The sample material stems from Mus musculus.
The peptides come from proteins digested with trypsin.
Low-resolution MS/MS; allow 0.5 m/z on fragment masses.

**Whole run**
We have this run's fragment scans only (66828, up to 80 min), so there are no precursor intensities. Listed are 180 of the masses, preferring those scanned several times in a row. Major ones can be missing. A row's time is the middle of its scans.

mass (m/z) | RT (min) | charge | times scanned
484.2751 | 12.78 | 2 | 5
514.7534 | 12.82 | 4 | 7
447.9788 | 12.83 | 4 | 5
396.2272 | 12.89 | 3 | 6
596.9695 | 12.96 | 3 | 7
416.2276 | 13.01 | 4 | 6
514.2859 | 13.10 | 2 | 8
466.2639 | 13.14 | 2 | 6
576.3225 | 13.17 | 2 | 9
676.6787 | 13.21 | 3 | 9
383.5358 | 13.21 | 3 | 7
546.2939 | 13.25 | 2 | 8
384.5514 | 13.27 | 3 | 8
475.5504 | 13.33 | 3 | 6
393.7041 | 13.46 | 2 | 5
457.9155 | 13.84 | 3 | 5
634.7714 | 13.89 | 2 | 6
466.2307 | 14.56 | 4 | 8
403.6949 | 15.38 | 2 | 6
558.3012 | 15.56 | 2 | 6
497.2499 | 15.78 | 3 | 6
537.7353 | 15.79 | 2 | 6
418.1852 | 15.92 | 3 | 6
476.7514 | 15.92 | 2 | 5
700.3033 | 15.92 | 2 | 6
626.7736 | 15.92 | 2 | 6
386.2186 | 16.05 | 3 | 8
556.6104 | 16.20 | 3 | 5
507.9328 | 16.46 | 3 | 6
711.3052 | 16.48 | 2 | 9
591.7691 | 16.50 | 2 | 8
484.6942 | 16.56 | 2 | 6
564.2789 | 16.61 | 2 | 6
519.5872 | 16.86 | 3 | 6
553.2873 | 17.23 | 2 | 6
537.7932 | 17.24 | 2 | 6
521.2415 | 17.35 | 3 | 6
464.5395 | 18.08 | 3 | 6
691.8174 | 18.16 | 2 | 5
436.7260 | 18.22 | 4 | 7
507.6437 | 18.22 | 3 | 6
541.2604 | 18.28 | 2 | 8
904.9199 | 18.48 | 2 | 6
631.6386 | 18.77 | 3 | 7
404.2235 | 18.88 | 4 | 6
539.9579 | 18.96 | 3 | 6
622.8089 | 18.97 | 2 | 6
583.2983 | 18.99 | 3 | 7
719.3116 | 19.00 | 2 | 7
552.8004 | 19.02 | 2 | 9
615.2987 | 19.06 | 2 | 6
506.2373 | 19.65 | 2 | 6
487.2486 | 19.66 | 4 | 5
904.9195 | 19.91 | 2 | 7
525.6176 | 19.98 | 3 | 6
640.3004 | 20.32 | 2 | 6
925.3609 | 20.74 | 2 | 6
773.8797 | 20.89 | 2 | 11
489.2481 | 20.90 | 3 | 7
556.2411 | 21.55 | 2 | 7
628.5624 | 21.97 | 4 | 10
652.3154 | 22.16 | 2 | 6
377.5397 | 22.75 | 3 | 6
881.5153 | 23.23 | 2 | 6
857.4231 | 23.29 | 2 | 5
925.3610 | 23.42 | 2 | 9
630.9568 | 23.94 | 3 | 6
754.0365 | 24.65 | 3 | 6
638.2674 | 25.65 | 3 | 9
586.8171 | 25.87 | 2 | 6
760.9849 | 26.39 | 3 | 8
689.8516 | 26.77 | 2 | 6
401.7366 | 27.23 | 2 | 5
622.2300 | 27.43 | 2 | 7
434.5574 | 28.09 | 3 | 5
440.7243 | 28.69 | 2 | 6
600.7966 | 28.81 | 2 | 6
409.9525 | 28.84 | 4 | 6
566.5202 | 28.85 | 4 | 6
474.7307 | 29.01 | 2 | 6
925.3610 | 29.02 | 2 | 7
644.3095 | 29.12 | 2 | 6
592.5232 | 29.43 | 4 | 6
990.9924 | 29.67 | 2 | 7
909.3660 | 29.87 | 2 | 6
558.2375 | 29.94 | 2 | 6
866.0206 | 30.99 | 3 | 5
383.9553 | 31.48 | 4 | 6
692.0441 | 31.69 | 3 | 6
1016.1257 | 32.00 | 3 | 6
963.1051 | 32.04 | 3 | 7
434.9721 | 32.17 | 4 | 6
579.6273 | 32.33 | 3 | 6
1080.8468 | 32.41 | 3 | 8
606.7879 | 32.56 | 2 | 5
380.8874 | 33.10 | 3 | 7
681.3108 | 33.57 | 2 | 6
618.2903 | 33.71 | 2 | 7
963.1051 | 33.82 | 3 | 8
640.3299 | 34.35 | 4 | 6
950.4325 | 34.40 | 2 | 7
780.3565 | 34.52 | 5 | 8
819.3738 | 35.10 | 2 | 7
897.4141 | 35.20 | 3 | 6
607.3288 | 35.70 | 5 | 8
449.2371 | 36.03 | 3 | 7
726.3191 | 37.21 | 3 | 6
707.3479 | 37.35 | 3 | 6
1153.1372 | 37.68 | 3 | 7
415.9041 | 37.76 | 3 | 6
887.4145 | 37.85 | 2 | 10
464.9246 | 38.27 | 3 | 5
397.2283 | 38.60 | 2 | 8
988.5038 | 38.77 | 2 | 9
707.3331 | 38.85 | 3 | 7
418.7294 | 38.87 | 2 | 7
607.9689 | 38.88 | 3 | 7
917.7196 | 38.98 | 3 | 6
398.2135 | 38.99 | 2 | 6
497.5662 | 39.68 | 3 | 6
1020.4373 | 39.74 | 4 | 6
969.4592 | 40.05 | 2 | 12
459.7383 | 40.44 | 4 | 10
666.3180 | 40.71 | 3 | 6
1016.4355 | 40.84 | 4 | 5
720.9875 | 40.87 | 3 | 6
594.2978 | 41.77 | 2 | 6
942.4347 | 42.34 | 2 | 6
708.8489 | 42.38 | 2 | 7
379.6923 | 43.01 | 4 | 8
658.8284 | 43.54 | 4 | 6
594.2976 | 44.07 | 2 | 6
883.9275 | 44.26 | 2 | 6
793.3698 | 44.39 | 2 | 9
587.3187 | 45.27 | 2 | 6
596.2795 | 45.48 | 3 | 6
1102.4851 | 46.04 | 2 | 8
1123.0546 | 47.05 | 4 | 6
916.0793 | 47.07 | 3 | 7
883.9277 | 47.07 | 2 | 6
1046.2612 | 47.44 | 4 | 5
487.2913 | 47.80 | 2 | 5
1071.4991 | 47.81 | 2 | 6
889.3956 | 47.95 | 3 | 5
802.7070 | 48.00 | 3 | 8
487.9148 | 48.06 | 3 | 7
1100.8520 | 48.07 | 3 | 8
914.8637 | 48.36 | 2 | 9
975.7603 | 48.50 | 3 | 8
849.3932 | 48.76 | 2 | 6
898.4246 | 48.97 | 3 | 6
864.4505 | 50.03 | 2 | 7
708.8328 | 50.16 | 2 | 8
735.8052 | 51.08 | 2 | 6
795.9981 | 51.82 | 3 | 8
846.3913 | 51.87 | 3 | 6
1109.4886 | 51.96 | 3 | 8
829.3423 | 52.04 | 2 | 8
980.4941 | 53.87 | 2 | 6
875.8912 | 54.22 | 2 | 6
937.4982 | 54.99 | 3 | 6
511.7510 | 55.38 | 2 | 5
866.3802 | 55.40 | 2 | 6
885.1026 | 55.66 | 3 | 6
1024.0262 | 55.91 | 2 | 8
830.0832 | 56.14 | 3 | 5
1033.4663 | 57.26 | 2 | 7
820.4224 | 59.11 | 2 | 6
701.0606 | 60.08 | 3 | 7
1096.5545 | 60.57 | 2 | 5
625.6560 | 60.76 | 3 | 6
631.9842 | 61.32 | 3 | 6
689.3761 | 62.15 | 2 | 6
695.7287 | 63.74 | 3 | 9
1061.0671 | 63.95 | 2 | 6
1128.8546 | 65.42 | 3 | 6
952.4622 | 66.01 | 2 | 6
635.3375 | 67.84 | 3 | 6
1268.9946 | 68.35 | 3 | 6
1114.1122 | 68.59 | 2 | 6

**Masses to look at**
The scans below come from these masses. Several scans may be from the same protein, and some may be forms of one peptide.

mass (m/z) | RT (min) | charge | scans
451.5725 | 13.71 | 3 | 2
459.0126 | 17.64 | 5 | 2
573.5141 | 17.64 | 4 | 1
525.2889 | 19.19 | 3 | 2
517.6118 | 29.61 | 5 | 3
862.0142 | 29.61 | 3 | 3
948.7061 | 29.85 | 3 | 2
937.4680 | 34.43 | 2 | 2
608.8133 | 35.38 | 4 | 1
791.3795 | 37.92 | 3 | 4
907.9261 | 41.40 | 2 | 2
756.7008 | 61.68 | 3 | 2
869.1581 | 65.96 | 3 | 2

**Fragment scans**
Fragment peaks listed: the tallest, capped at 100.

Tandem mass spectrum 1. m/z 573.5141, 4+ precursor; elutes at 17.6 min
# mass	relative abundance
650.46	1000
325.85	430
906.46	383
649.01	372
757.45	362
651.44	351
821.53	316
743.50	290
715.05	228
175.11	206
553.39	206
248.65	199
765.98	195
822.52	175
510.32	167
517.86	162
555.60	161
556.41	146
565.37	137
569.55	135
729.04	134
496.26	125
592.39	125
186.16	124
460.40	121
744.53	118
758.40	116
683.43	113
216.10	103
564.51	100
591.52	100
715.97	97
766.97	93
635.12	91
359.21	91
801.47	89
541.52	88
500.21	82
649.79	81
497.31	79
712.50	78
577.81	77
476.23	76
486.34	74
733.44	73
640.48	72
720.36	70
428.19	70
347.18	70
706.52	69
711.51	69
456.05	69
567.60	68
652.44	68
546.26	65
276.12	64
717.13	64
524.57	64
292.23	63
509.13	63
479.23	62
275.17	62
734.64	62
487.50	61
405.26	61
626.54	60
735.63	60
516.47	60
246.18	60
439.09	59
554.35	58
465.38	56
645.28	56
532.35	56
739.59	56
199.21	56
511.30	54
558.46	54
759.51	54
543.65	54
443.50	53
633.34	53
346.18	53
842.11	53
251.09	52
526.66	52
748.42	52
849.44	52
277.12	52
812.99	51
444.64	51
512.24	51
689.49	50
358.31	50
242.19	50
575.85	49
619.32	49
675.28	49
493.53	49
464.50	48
Annotation:
m/z 175.11: y1
m/z 246.18: y2
m/z 359.21: y3
m/z 496.26: y4
m/z 248.65: y4^2+
m/z 553.39: y5
m/z 650.46: y6
m/z 325.85: y6^2+
m/z 555.60: y10^2+
m/z 510.32: b7^2+
m/z 649.01: b9^2+
m/z 729.04: b10^2+
m/z 757.45: b11^2+
m/z 821.53: b12^2+
m/z 651.44: y6 13C
Peptide call: REREQC(+57.02)C(+57.02)YNC(+57.02)GKPGHLAR
Match confidence: firm
From: CCHC-type zinc finger nucleic acid binding protein (Cnbp, P53996)

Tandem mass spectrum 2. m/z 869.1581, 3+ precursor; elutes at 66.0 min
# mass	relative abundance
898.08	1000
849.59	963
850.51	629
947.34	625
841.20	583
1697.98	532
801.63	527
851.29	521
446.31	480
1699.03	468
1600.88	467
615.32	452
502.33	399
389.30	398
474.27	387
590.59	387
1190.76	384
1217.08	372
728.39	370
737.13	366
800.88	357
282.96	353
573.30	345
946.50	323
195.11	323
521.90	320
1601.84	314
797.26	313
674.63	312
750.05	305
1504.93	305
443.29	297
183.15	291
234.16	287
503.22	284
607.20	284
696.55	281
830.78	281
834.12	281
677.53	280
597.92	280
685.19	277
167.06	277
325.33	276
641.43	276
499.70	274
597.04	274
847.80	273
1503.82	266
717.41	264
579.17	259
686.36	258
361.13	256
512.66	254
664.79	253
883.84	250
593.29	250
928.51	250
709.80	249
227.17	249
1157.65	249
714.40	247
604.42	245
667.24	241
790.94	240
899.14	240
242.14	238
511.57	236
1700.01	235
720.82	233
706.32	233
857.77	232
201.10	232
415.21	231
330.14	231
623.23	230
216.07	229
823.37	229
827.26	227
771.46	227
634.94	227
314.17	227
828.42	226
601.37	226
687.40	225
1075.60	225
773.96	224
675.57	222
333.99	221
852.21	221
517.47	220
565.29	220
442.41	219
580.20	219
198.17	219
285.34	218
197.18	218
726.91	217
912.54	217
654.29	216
Annotation:
m/z 234.16: y2
m/z 446.31: y4
m/z 674.63: y6
m/z 654.29: y12^2+
m/z 1503.82: y14
m/z 502.33: y14^3+
m/z 1600.88: y15
m/z 800.88: y15^2+
m/z 1697.98: y16
m/z 849.59: y16^2+
m/z 898.08: y17^2+
m/z 946.50: y18^2+
m/z 197.18: b2
m/z 601.37: b6
m/z 714.40: b7
m/z 216.07: y2-H2O
m/z 1504.93: y14 13C
m/z 1601.84: y15 13C
m/z 1699.03: y16 13C
Peptide call: VPGSFLLPPPPPVARPVPLPMPDSK
Match confidence: firm
From: Nuclear factor 1 X-type (Nfix, P70257)

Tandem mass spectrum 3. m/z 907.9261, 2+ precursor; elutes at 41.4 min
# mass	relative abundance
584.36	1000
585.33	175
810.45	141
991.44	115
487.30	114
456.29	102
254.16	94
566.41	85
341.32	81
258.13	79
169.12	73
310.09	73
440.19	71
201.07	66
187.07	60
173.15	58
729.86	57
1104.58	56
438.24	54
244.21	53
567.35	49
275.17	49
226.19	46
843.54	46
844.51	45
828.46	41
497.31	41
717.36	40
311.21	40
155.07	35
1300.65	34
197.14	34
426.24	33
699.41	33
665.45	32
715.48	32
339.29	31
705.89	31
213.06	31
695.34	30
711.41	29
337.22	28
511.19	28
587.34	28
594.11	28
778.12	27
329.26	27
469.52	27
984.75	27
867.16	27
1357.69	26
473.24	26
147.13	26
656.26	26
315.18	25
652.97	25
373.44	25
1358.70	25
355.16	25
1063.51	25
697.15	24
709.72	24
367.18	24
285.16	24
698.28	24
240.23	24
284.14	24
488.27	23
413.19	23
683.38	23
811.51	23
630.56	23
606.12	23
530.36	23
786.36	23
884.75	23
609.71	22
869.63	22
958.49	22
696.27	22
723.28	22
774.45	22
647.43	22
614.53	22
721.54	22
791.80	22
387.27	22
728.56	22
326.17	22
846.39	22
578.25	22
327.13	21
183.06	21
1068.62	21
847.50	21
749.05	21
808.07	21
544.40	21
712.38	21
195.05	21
Annotation:
m/z 147.13: y1
m/z 275.17: y2
m/z 487.30: y4
m/z 584.36: y5
m/z 699.41: y6
m/z 828.46: y7
m/z 991.44: y8
m/z 1104.58: y9
m/z 1357.69: y12
m/z 201.07: b2
m/z 329.26: b4
m/z 711.41: b8
m/z 258.13: y2-NH3
m/z 566.41: y5-H2O
m/z 810.45: y7-H2O
m/z 183.06: b2-H2O
m/z 254.16: b3-H2O
m/z 440.19: b5-H2O
m/z 497.31: b6-H2O
m/z 173.15: a2
m/z 244.21: a3
m/z 683.38: a8
m/z 488.27: y4 13C
m/z 585.33: y5 13C
m/z 811.51: y7-H2O 13C
m/z 1358.70: y12 13C
Peptide call: EAAGEGPVLYEDPPDQK
Match confidence: firm
From: DNA repair nuclease/redox regulator APEX1 (Apex1, P28352)

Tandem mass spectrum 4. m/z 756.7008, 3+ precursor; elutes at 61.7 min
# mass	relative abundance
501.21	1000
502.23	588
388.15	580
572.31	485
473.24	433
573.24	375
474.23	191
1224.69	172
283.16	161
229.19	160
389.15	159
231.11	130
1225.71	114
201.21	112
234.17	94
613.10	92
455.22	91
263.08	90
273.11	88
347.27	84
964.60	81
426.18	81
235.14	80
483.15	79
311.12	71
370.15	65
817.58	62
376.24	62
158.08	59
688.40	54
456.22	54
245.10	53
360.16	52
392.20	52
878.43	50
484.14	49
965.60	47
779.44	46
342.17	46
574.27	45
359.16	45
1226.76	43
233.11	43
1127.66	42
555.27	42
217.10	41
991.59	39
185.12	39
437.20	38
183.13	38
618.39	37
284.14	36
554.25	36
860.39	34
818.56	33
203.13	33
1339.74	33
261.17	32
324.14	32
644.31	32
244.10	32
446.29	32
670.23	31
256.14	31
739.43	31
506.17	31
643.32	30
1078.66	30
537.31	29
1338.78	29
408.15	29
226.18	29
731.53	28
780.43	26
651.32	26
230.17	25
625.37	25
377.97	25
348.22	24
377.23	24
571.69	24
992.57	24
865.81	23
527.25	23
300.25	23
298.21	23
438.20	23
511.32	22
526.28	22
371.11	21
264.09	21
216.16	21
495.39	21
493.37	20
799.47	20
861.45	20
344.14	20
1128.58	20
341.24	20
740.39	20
Annotation:
m/z 234.17: y2
m/z 347.27: y3
m/z 446.29: y4
m/z 688.40: y6
m/z 817.58: y7
m/z 964.60: y8
m/z 1127.66: y9
m/z 1224.69: y10
m/z 613.10: y10^2+
m/z 1338.78: y11
m/z 229.19: b2
m/z 376.24: b3
m/z 216.16: y2-H2O
m/z 799.47: y7-H2O
m/z 201.21: a2
m/z 818.56: y7 13C
m/z 965.60: y8 13C
m/z 1128.58: y9 13C
m/z 1225.71: y10 13C
Peptide call: IDFYFDENPYFENKVLSK
Match confidence: good
From: Protein SET (Set, Q9EQU5)

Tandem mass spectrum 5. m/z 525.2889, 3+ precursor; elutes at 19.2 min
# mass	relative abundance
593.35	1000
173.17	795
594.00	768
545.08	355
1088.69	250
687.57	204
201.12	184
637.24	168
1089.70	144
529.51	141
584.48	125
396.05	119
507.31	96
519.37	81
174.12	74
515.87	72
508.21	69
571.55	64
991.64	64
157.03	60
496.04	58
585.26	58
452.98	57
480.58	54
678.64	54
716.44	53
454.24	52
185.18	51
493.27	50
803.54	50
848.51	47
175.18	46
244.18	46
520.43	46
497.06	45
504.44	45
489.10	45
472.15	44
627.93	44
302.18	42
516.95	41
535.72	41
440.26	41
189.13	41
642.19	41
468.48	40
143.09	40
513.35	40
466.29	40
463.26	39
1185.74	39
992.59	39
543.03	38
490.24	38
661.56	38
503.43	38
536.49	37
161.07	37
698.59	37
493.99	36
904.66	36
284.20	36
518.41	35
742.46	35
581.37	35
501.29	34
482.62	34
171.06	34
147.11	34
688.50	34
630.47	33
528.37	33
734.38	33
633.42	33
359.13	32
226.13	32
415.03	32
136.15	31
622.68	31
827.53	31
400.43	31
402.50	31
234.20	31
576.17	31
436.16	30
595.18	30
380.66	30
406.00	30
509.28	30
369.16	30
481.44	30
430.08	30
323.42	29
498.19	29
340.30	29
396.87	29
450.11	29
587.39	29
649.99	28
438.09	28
Annotation:
m/z 147.11: y1
m/z 244.18: y2
m/z 400.43: y3
m/z 528.37: y4
m/z 716.44: y6
m/z 803.54: y7
m/z 904.66: y8
m/z 991.64: y9
m/z 1088.69: y10
m/z 545.08: y10^2+
m/z 1185.74: y11
m/z 593.35: y11^2+
m/z 396.05: y11^3+
m/z 637.24: y12^2+
m/z 687.57: y13^2+
m/z 201.12: b2
m/z 302.18: b3
m/z 584.48: y11-H2O^2+
m/z 173.17: a2
m/z 519.37: parent-H2O^3+
m/z 992.59: y9 13C
m/z 1089.70: y10 13C
Peptide call: SITSPPSTSSTKRPK
Match confidence: firm
From: Nuclear factor 1 X-type (Nfix, P70257)

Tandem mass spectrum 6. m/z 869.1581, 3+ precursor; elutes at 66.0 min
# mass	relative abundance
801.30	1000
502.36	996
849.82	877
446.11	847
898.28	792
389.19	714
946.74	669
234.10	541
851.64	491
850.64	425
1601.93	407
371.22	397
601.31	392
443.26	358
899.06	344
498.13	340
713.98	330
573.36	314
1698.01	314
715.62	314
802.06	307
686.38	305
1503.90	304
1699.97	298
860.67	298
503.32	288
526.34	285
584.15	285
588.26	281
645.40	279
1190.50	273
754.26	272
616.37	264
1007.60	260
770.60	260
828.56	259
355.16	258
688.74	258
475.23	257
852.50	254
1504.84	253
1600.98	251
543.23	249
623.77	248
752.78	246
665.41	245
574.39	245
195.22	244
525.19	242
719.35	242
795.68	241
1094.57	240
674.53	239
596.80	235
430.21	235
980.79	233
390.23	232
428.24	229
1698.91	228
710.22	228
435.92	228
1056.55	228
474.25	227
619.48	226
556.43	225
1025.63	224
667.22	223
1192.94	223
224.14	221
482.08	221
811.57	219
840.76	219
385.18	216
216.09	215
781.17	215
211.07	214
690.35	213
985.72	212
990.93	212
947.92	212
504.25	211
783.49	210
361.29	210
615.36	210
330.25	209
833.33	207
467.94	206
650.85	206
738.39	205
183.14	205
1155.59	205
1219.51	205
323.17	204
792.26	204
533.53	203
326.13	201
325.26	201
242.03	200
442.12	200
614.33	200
Same precursor as scan 2 and at about the same time. Recurring here: scan 2's y14, y14^3+, y15, y15^2+, y16, y16^2+, y17^2+ and y18^2+.
Annotation:
m/z 234.10: y2
m/z 446.11: y4
m/z 674.53: y6
m/z 1503.90: y14
m/z 752.78: y14^2+
m/z 502.36: y14^3+
m/z 1600.98: y15
m/z 801.30: y15^2+
m/z 1698.01: y16
m/z 849.82: y16^2+
m/z 898.28: y17^2+
m/z 946.74: y18^2+
m/z 601.31: b6
m/z 811.57: b8
m/z 216.09: y2-H2O
m/z 428.24: y4-H2O
m/z 323.17: b4-H2O
m/z 783.49: a8
m/z 1504.84: y14 13C
m/z 1698.91: y16 13C
Peptide call: VPGSFLLPPPPPVARPVPLPMPDSK
Match confidence: good
From: Nuclear factor 1 X-type (Nfix, P70257)

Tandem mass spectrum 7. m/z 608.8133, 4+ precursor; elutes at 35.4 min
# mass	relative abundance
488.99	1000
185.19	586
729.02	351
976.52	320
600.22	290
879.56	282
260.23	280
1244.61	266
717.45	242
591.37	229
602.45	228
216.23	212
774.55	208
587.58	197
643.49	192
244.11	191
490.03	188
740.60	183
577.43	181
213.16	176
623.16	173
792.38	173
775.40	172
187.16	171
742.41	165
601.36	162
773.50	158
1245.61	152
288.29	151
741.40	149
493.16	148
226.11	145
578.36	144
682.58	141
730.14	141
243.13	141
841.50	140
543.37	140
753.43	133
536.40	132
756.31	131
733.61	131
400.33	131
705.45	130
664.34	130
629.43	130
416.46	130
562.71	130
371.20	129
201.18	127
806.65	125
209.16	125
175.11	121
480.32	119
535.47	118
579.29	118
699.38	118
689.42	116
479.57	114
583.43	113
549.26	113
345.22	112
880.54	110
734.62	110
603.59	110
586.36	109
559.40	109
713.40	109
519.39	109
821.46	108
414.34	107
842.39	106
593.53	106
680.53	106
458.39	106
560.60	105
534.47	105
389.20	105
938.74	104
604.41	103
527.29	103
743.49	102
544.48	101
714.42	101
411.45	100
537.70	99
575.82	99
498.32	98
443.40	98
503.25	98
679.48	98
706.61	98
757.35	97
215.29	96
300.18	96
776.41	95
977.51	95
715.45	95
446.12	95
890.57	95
Annotation:
m/z 260.23: y2
m/z 389.20: y3
m/z 577.43: y5
m/z 705.45: y6
m/z 792.38: y7
m/z 879.56: y8
m/z 976.52: y9
m/z 488.99: y9^2+
m/z 938.74: y17^2+
m/z 213.16: b2
m/z 300.18: b3
m/z 841.50: b7
m/z 729.02: b13^2+
m/z 185.19: a2
m/z 880.54: y8 13C
m/z 977.51: y9 13C
Peptide call: VLSKEFHLNESGDPSSKSTEIK
Match confidence: firm
From: Protein SET (Set, Q9EQU5)

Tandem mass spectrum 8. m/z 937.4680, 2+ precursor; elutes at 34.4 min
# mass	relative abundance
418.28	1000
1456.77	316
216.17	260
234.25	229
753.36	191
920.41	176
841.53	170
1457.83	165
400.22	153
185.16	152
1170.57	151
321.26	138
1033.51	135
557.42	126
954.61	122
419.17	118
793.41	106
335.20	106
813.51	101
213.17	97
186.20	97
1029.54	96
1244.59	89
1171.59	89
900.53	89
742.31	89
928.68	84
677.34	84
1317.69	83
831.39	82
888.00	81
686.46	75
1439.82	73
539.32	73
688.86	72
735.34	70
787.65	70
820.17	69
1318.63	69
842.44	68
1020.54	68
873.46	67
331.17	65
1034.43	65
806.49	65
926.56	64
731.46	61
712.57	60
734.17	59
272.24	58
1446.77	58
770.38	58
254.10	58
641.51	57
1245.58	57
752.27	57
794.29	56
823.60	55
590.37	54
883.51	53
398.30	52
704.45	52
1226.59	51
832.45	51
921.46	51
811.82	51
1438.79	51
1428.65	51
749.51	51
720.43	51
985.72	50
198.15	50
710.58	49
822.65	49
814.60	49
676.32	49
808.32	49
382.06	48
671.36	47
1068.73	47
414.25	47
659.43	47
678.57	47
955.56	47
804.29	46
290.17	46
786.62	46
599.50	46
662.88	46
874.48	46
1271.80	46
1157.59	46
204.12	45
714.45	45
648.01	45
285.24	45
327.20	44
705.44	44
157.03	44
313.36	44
Compared with scan 7, this peptide measures about 558.30 Da lighter. The peaks in common include scan 7's b2 and b7. Shifted by that mass: that scan's y7 to 234.25 (y2 here), y8 to 321.26 (y3 here), y9 to 418.28 (y4 here).
Annotation:
m/z 234.25: y2
m/z 321.26: y3
m/z 418.28: y4
m/z 590.37: y6
m/z 677.34: y7
m/z 806.49: y8
m/z 920.41: y9
m/z 1033.51: y10
m/z 1170.57: y11
m/z 1317.69: y12
m/z 1446.77: y13
m/z 831.39: y15^2+
m/z 888.00: y16^2+
m/z 213.17: b2
m/z 557.42: b5
m/z 704.45: b6
m/z 841.53: b7
m/z 954.61: b8
m/z 1068.73: b9
m/z 1456.77: b13
m/z 216.17: y2-H2O
m/z 539.32: b5-H2O
m/z 686.46: b6-H2O
m/z 823.60: b7-H2O
m/z 1438.79: b13-H2O
m/z 1439.82: b13-NH3
m/z 185.16: a2
m/z 272.24: a3
m/z 813.51: a7
m/z 926.56: a8
m/z 400.22: y4-H2O or a4
m/z 928.68: parent-H2O^2+
m/z 419.17: y4 13C
m/z 842.44: b7 13C
m/z 921.46: y9 13C
m/z 955.56: b8 13C
m/z 1034.43: y10 13C
m/z 1171.59: y11 13C
m/z 1318.63: y12 13C
m/z 1457.83: b13 13C
Peptide call: VLSKEFHLNESGDPSSK
Match confidence: firm
From: Protein SET (Set, Q9EQU5)

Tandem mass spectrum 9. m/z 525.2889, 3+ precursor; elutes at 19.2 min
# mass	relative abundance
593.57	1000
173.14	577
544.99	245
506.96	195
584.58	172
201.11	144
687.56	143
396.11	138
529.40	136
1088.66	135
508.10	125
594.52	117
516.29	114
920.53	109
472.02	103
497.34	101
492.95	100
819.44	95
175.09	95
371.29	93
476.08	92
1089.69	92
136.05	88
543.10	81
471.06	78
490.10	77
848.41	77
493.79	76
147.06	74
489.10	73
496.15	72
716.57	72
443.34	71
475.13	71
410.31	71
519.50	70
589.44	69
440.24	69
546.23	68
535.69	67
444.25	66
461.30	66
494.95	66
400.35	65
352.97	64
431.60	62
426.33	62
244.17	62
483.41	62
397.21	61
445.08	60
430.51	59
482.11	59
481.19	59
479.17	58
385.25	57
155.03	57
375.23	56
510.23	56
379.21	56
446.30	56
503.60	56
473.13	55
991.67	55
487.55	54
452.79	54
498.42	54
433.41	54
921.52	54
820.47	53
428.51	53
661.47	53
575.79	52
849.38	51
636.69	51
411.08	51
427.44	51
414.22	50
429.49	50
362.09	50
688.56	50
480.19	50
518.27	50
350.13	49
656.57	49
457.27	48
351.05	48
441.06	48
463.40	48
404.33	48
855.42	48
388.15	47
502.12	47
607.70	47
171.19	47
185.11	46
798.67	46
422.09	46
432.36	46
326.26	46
The same precursor as scan 5 and at about the same time. Recurring here: scan 5's y3, y6, y9, y10, y10^2+, y11^2+, y11^3+ and y13^2+.
Annotation:
m/z 147.06: y1
m/z 244.17: y2
m/z 400.35: y3
m/z 716.57: y6
m/z 991.67: y9
m/z 1088.66: y10
m/z 544.99: y10^2+
m/z 593.57: y11^2+
m/z 396.11: y11^3+
m/z 687.56: y13^2+
m/z 201.11: b2
m/z 584.58: y11-H2O^2+
m/z 371.29: b4-H2O
m/z 173.14: a2
m/z 1089.69: y10 13C
Peptide call: SITSPPSTSSTKRPK
Match confidence: firm
From: Nuclear factor 1 X-type (Nfix, P70257)

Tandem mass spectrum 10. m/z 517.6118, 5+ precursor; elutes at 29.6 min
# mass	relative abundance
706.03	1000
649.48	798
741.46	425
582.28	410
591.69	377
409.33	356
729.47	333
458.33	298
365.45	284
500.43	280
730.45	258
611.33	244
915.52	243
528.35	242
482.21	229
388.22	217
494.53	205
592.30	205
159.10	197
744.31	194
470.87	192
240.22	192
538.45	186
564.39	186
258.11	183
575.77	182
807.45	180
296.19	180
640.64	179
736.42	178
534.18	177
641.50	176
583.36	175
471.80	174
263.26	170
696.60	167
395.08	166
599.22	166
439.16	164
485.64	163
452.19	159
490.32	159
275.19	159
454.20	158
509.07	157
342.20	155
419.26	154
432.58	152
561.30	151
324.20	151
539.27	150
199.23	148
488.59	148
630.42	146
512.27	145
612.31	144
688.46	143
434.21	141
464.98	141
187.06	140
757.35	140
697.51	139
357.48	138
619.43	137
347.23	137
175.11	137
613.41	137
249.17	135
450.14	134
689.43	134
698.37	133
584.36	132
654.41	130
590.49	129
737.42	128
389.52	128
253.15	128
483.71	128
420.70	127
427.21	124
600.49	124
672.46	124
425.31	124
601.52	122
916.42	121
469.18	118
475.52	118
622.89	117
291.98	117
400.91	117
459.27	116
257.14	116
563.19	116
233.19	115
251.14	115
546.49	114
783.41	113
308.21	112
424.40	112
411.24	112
Annotation:
m/z 275.19: y2
m/z 388.22: y3
m/z 582.28: y5
m/z 729.47: y6
m/z 915.52: y8
m/z 599.22: b5
m/z 630.42: b10^2+
m/z 583.36: y5 13C
m/z 916.42: y8 13C
Peptide call: DC(+57.02)DHADEQKC(+57.02)YSC(+57.02)GEFGHIQK
Match confidence: firm
From: CCHC-type zinc finger nucleic acid binding protein (Cnbp, P53996)

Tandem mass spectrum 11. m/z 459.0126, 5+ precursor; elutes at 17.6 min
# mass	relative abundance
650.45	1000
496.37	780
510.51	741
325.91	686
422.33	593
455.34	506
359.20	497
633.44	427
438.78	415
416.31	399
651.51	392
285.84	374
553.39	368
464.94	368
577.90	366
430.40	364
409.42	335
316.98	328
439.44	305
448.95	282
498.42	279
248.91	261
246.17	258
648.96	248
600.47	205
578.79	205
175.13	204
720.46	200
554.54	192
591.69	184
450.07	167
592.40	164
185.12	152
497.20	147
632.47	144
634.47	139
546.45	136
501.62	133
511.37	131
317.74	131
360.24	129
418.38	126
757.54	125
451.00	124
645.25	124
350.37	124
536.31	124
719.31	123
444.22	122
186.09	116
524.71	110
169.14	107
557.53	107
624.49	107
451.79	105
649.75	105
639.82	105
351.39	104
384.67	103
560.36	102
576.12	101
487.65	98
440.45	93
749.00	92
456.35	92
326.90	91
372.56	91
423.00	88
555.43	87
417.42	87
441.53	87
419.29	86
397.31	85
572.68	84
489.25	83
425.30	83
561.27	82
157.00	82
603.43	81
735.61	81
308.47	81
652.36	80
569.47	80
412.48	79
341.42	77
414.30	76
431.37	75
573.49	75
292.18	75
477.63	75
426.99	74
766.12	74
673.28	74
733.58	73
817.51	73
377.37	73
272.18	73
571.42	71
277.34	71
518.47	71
The same neutral mass as scan 1, at another charge and at about the same time. The peaks in common include that scan's b11^2+, y1, y2, y3, y4, y5, y6 and y6^2+.
Annotation:
m/z 175.13: y1
m/z 246.17: y2
m/z 359.20: y3
m/z 496.37: y4
m/z 553.39: y5
m/z 650.45: y6
m/z 325.91: y6^2+
m/z 498.42: y9^2+
m/z 571.42: b4
m/z 350.37: b5^2+
m/z 430.40: b6^2+
m/z 510.51: b7^2+
m/z 648.96: b9^2+
m/z 757.54: b11^2+
m/z 536.31: y5-NH3
m/z 817.51: y8-H2O
m/z 414.30: a3
m/z 425.30: b3-NH3 or y11^3+
m/z 360.24: y3 13C
m/z 497.20: y4 13C
m/z 651.51: y6 13C
Peptide call: REREQC(+57.02)C(+57.02)YNC(+57.02)GKPGHLAR
Match confidence: firm
From: CCHC-type zinc finger nucleic acid binding protein (Cnbp, P53996)

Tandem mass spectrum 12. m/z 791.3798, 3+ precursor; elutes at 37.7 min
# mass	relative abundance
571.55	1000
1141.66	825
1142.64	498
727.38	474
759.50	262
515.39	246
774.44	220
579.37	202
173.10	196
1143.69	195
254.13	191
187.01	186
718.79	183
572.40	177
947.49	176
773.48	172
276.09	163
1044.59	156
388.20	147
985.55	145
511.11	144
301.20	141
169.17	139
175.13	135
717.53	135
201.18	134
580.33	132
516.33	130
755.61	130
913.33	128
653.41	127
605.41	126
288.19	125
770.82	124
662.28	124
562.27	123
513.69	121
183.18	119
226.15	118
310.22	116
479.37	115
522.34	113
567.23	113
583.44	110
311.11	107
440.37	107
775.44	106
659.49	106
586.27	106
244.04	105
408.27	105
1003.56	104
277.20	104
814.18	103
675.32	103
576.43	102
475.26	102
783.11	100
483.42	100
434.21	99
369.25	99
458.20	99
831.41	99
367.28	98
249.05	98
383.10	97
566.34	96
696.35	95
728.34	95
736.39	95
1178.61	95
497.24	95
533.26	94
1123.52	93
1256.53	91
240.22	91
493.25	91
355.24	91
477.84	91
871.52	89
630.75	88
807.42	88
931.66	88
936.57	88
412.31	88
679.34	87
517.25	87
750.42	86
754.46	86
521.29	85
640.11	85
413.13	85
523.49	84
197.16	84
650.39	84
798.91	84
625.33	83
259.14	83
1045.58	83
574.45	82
Against scan 3, this peptide measures about 557.28 Da heavier. Recurring here: scan 3's b2. Shifted by that mass: that scan's y4 to 1044.59 (y10 here), y5 to 1141.66 (y11 here).
Annotation:
m/z 388.20: y4
m/z 475.26: y5
m/z 576.43: y6
m/z 947.49: y9
m/z 1044.59: y10
m/z 1141.66: y11
m/z 571.55: y11^2+
m/z 831.41: y15^2+
m/z 201.18: b2
m/z 458.20: b5
m/z 254.13: b3-H2O
m/z 497.24: b6-H2O
m/z 173.10: a2
m/z 1045.58: y10 13C
m/z 1142.64: y11 13C
Peptide call: EAAGEGPVLYEDPPDQKTSPSGK
Match confidence: firm
From: DNA repair nuclease/redox regulator APEX1 (Apex1, P28352)

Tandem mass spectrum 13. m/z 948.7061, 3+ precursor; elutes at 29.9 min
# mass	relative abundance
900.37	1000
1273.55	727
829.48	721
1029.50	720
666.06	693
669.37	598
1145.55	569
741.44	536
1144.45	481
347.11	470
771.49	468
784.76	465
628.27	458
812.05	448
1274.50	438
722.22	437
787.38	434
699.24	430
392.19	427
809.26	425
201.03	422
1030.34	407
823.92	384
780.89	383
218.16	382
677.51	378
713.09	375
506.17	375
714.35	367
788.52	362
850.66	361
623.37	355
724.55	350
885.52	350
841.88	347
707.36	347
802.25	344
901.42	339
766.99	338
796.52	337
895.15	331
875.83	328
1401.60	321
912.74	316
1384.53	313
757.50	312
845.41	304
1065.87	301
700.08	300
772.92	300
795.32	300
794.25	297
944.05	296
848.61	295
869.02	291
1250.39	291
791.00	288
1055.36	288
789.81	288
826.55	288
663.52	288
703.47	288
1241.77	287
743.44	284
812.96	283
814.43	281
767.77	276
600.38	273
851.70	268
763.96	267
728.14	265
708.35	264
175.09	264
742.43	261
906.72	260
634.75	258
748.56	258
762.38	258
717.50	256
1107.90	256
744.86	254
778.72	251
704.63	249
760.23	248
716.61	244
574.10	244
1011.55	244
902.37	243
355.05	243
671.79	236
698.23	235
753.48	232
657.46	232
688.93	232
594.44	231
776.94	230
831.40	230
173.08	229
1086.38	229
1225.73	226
Annotation:
m/z 175.09: y1
m/z 392.19: y3
m/z 506.17: y4
m/z 669.37: y5
m/z 829.48: y6
m/z 900.37: y7
m/z 1029.50: y8
m/z 1144.45: y9
m/z 1273.55: y10
m/z 1401.60: y11
m/z 218.16: b2
m/z 347.11: b3
m/z 628.27: b6
m/z 741.44: b7
m/z 666.06: b12^2+
m/z 944.05: y15-H2O^2+
m/z 742.43: b7 13C
m/z 901.42: y7 13C
m/z 1030.34: y8 13C
m/z 1274.50: y10 13C
Peptide call: C(+57.02)GESGHLAKDC(+57.02)DLQEDEAC(+57.02)YNC(+57.02)GR
Match confidence: firm
From: CCHC-type zinc finger nucleic acid binding protein (Cnbp, P53996)

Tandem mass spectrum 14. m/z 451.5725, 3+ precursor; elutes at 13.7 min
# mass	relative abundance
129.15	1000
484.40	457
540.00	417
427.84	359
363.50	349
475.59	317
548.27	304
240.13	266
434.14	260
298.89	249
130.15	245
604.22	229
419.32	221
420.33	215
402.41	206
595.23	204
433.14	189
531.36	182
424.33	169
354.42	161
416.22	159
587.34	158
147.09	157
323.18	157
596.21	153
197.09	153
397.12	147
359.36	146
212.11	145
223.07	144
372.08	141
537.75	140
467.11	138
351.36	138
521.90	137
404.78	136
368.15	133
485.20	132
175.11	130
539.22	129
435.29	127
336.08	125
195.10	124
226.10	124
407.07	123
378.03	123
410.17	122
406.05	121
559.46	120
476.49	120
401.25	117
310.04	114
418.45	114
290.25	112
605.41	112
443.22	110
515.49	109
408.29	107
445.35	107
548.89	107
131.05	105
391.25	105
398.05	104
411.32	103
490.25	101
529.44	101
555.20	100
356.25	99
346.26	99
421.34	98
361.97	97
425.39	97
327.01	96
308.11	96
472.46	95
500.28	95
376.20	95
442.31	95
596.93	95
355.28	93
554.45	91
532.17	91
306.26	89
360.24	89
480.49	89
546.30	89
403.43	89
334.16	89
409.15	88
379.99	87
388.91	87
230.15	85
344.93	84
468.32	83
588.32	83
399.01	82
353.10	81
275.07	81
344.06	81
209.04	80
Annotation:
m/z 147.09: y1
m/z 363.50: y5^2+
m/z 427.84: y6^2+
m/z 484.40: y7^2+
m/z 548.27: y8^2+
m/z 129.15: y1-H2O
Peptide call: EQQIEEHRRK
Match confidence: firm
From: Drebrin (Dbn1, Q9QXS6)

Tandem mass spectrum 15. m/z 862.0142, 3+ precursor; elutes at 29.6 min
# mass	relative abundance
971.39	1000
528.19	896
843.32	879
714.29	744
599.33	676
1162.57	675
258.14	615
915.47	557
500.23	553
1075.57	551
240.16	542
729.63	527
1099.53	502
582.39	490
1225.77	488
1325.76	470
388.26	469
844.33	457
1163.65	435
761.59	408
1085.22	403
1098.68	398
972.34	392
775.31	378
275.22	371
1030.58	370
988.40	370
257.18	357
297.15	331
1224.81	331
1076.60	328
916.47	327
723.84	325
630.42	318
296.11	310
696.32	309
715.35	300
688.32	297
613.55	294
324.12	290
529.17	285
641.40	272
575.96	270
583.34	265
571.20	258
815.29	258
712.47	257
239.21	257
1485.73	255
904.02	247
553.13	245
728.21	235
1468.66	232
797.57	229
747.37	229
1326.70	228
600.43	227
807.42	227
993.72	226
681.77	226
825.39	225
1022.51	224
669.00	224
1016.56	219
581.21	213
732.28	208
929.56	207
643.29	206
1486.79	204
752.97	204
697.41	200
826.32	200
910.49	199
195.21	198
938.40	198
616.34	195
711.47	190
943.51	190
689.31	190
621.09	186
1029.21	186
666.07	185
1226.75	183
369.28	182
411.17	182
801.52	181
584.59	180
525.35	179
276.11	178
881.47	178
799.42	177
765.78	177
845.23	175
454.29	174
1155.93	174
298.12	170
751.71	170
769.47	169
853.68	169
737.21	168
Same neutral mass as scan 10, at another charge and at about the same time. Recurring here: that scan's b5, b10^2+, y2, y3, y5, y6 and y8.
Annotation:
m/z 275.22: y2
m/z 388.26: y3
m/z 525.35: y4
m/z 582.39: y5
m/z 729.63: y6
m/z 915.47: y8
m/z 1075.57: y9
m/z 1162.57: y10
m/z 1325.76: y11
m/z 1485.73: y12
m/z 807.42: y13^2+
m/z 993.72: y16^2+
m/z 1029.21: y17^2+
m/z 528.19: b4
m/z 599.33: b5
m/z 714.29: b6
m/z 843.32: b7
m/z 971.39: b8
m/z 630.42: b10^2+
m/z 1030.58: b17^2+
m/z 257.18: y2-H2O
m/z 711.47: y6-H2O
m/z 712.47: y6-NH3
m/z 1468.66: y12-NH3
m/z 258.14: b2-H2O
m/z 581.21: b5-H2O
m/z 825.39: b7-H2O
m/z 815.29: a7
m/z 529.17: b4 13C
m/z 600.43: b5 13C
m/z 715.35: b6 13C
m/z 844.33: b7 13C
m/z 916.47: y8 13C
m/z 972.34: b8 13C
m/z 1076.60: y9 13C
m/z 1163.65: y10 13C
m/z 1326.70: y11 13C
m/z 1486.79: y12 13C
Peptide call: DC(+57.02)DHADEQKC(+57.02)YSC(+57.02)GEFGHIQK
Match confidence: firm
From: CCHC-type zinc finger nucleic acid binding protein (Cnbp, P53996)

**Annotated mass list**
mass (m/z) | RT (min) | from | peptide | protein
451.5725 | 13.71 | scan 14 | EQQIEEHRRK | Dbn1
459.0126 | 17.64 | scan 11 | REREQC(+57.02)C(+57.02)YNC(+57.02)GKPGHLAR | Cnbp
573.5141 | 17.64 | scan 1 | REREQC(+57.02)C(+57.02)YNC(+57.02)GKPGHLAR | Cnbp
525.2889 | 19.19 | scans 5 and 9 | SITSPPSTSSTKRPK | Nfix
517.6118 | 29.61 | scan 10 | DC(+57.02)DHADEQKC(+57.02)YSC(+57.02)GEFGHIQK | Cnbp
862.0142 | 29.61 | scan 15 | DC(+57.02)DHADEQKC(+57.02)YSC(+57.02)GEFGHIQK | Cnbp
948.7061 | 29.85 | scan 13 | C(+57.02)GESGHLAKDC(+57.02)DLQEDEAC(+57.02)YNC(+57.02)GR | Cnbp
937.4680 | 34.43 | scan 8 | VLSKEFHLNESGDPSSK | Set
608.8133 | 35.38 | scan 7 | VLSKEFHLNESGDPSSKSTEIK | Set
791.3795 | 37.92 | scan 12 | EAAGEGPVLYEDPPDQKTSPSGK | Apex1
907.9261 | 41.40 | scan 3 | EAAGEGPVLYEDPPDQK | Apex1
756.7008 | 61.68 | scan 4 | IDFYFDENPYFENKVLSK | Set
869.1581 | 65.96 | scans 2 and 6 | VPGSFLLPPPPPVARPVPLPMPDSK | Nfix

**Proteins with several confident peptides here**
- Scans 1, 10, 11, 13 and 15: 3 peptides of CCHC-type zinc finger nucleic acid binding protein (Cnbp, P53996). These scans cover residues 57-80 and 93-131 of its 178 residues.
- Scans 2, 5, 6 and 9: 2 peptides of Nuclear factor 1 X-type (Nfix, P70257). These scans cover residues 265-279 and 427-451 of its 488 residues.
- Scans 3 and 12: 2 peptides of DNA repair nuclease/redox regulator APEX1 (Apex1, P28352). These scans cover residues 35-57 of its 317 residues.
- Scans 4, 7 and 8: 3 peptides of Protein SET (Set, Q9EQU5). These scans cover residues 136-171 of its 289 residues.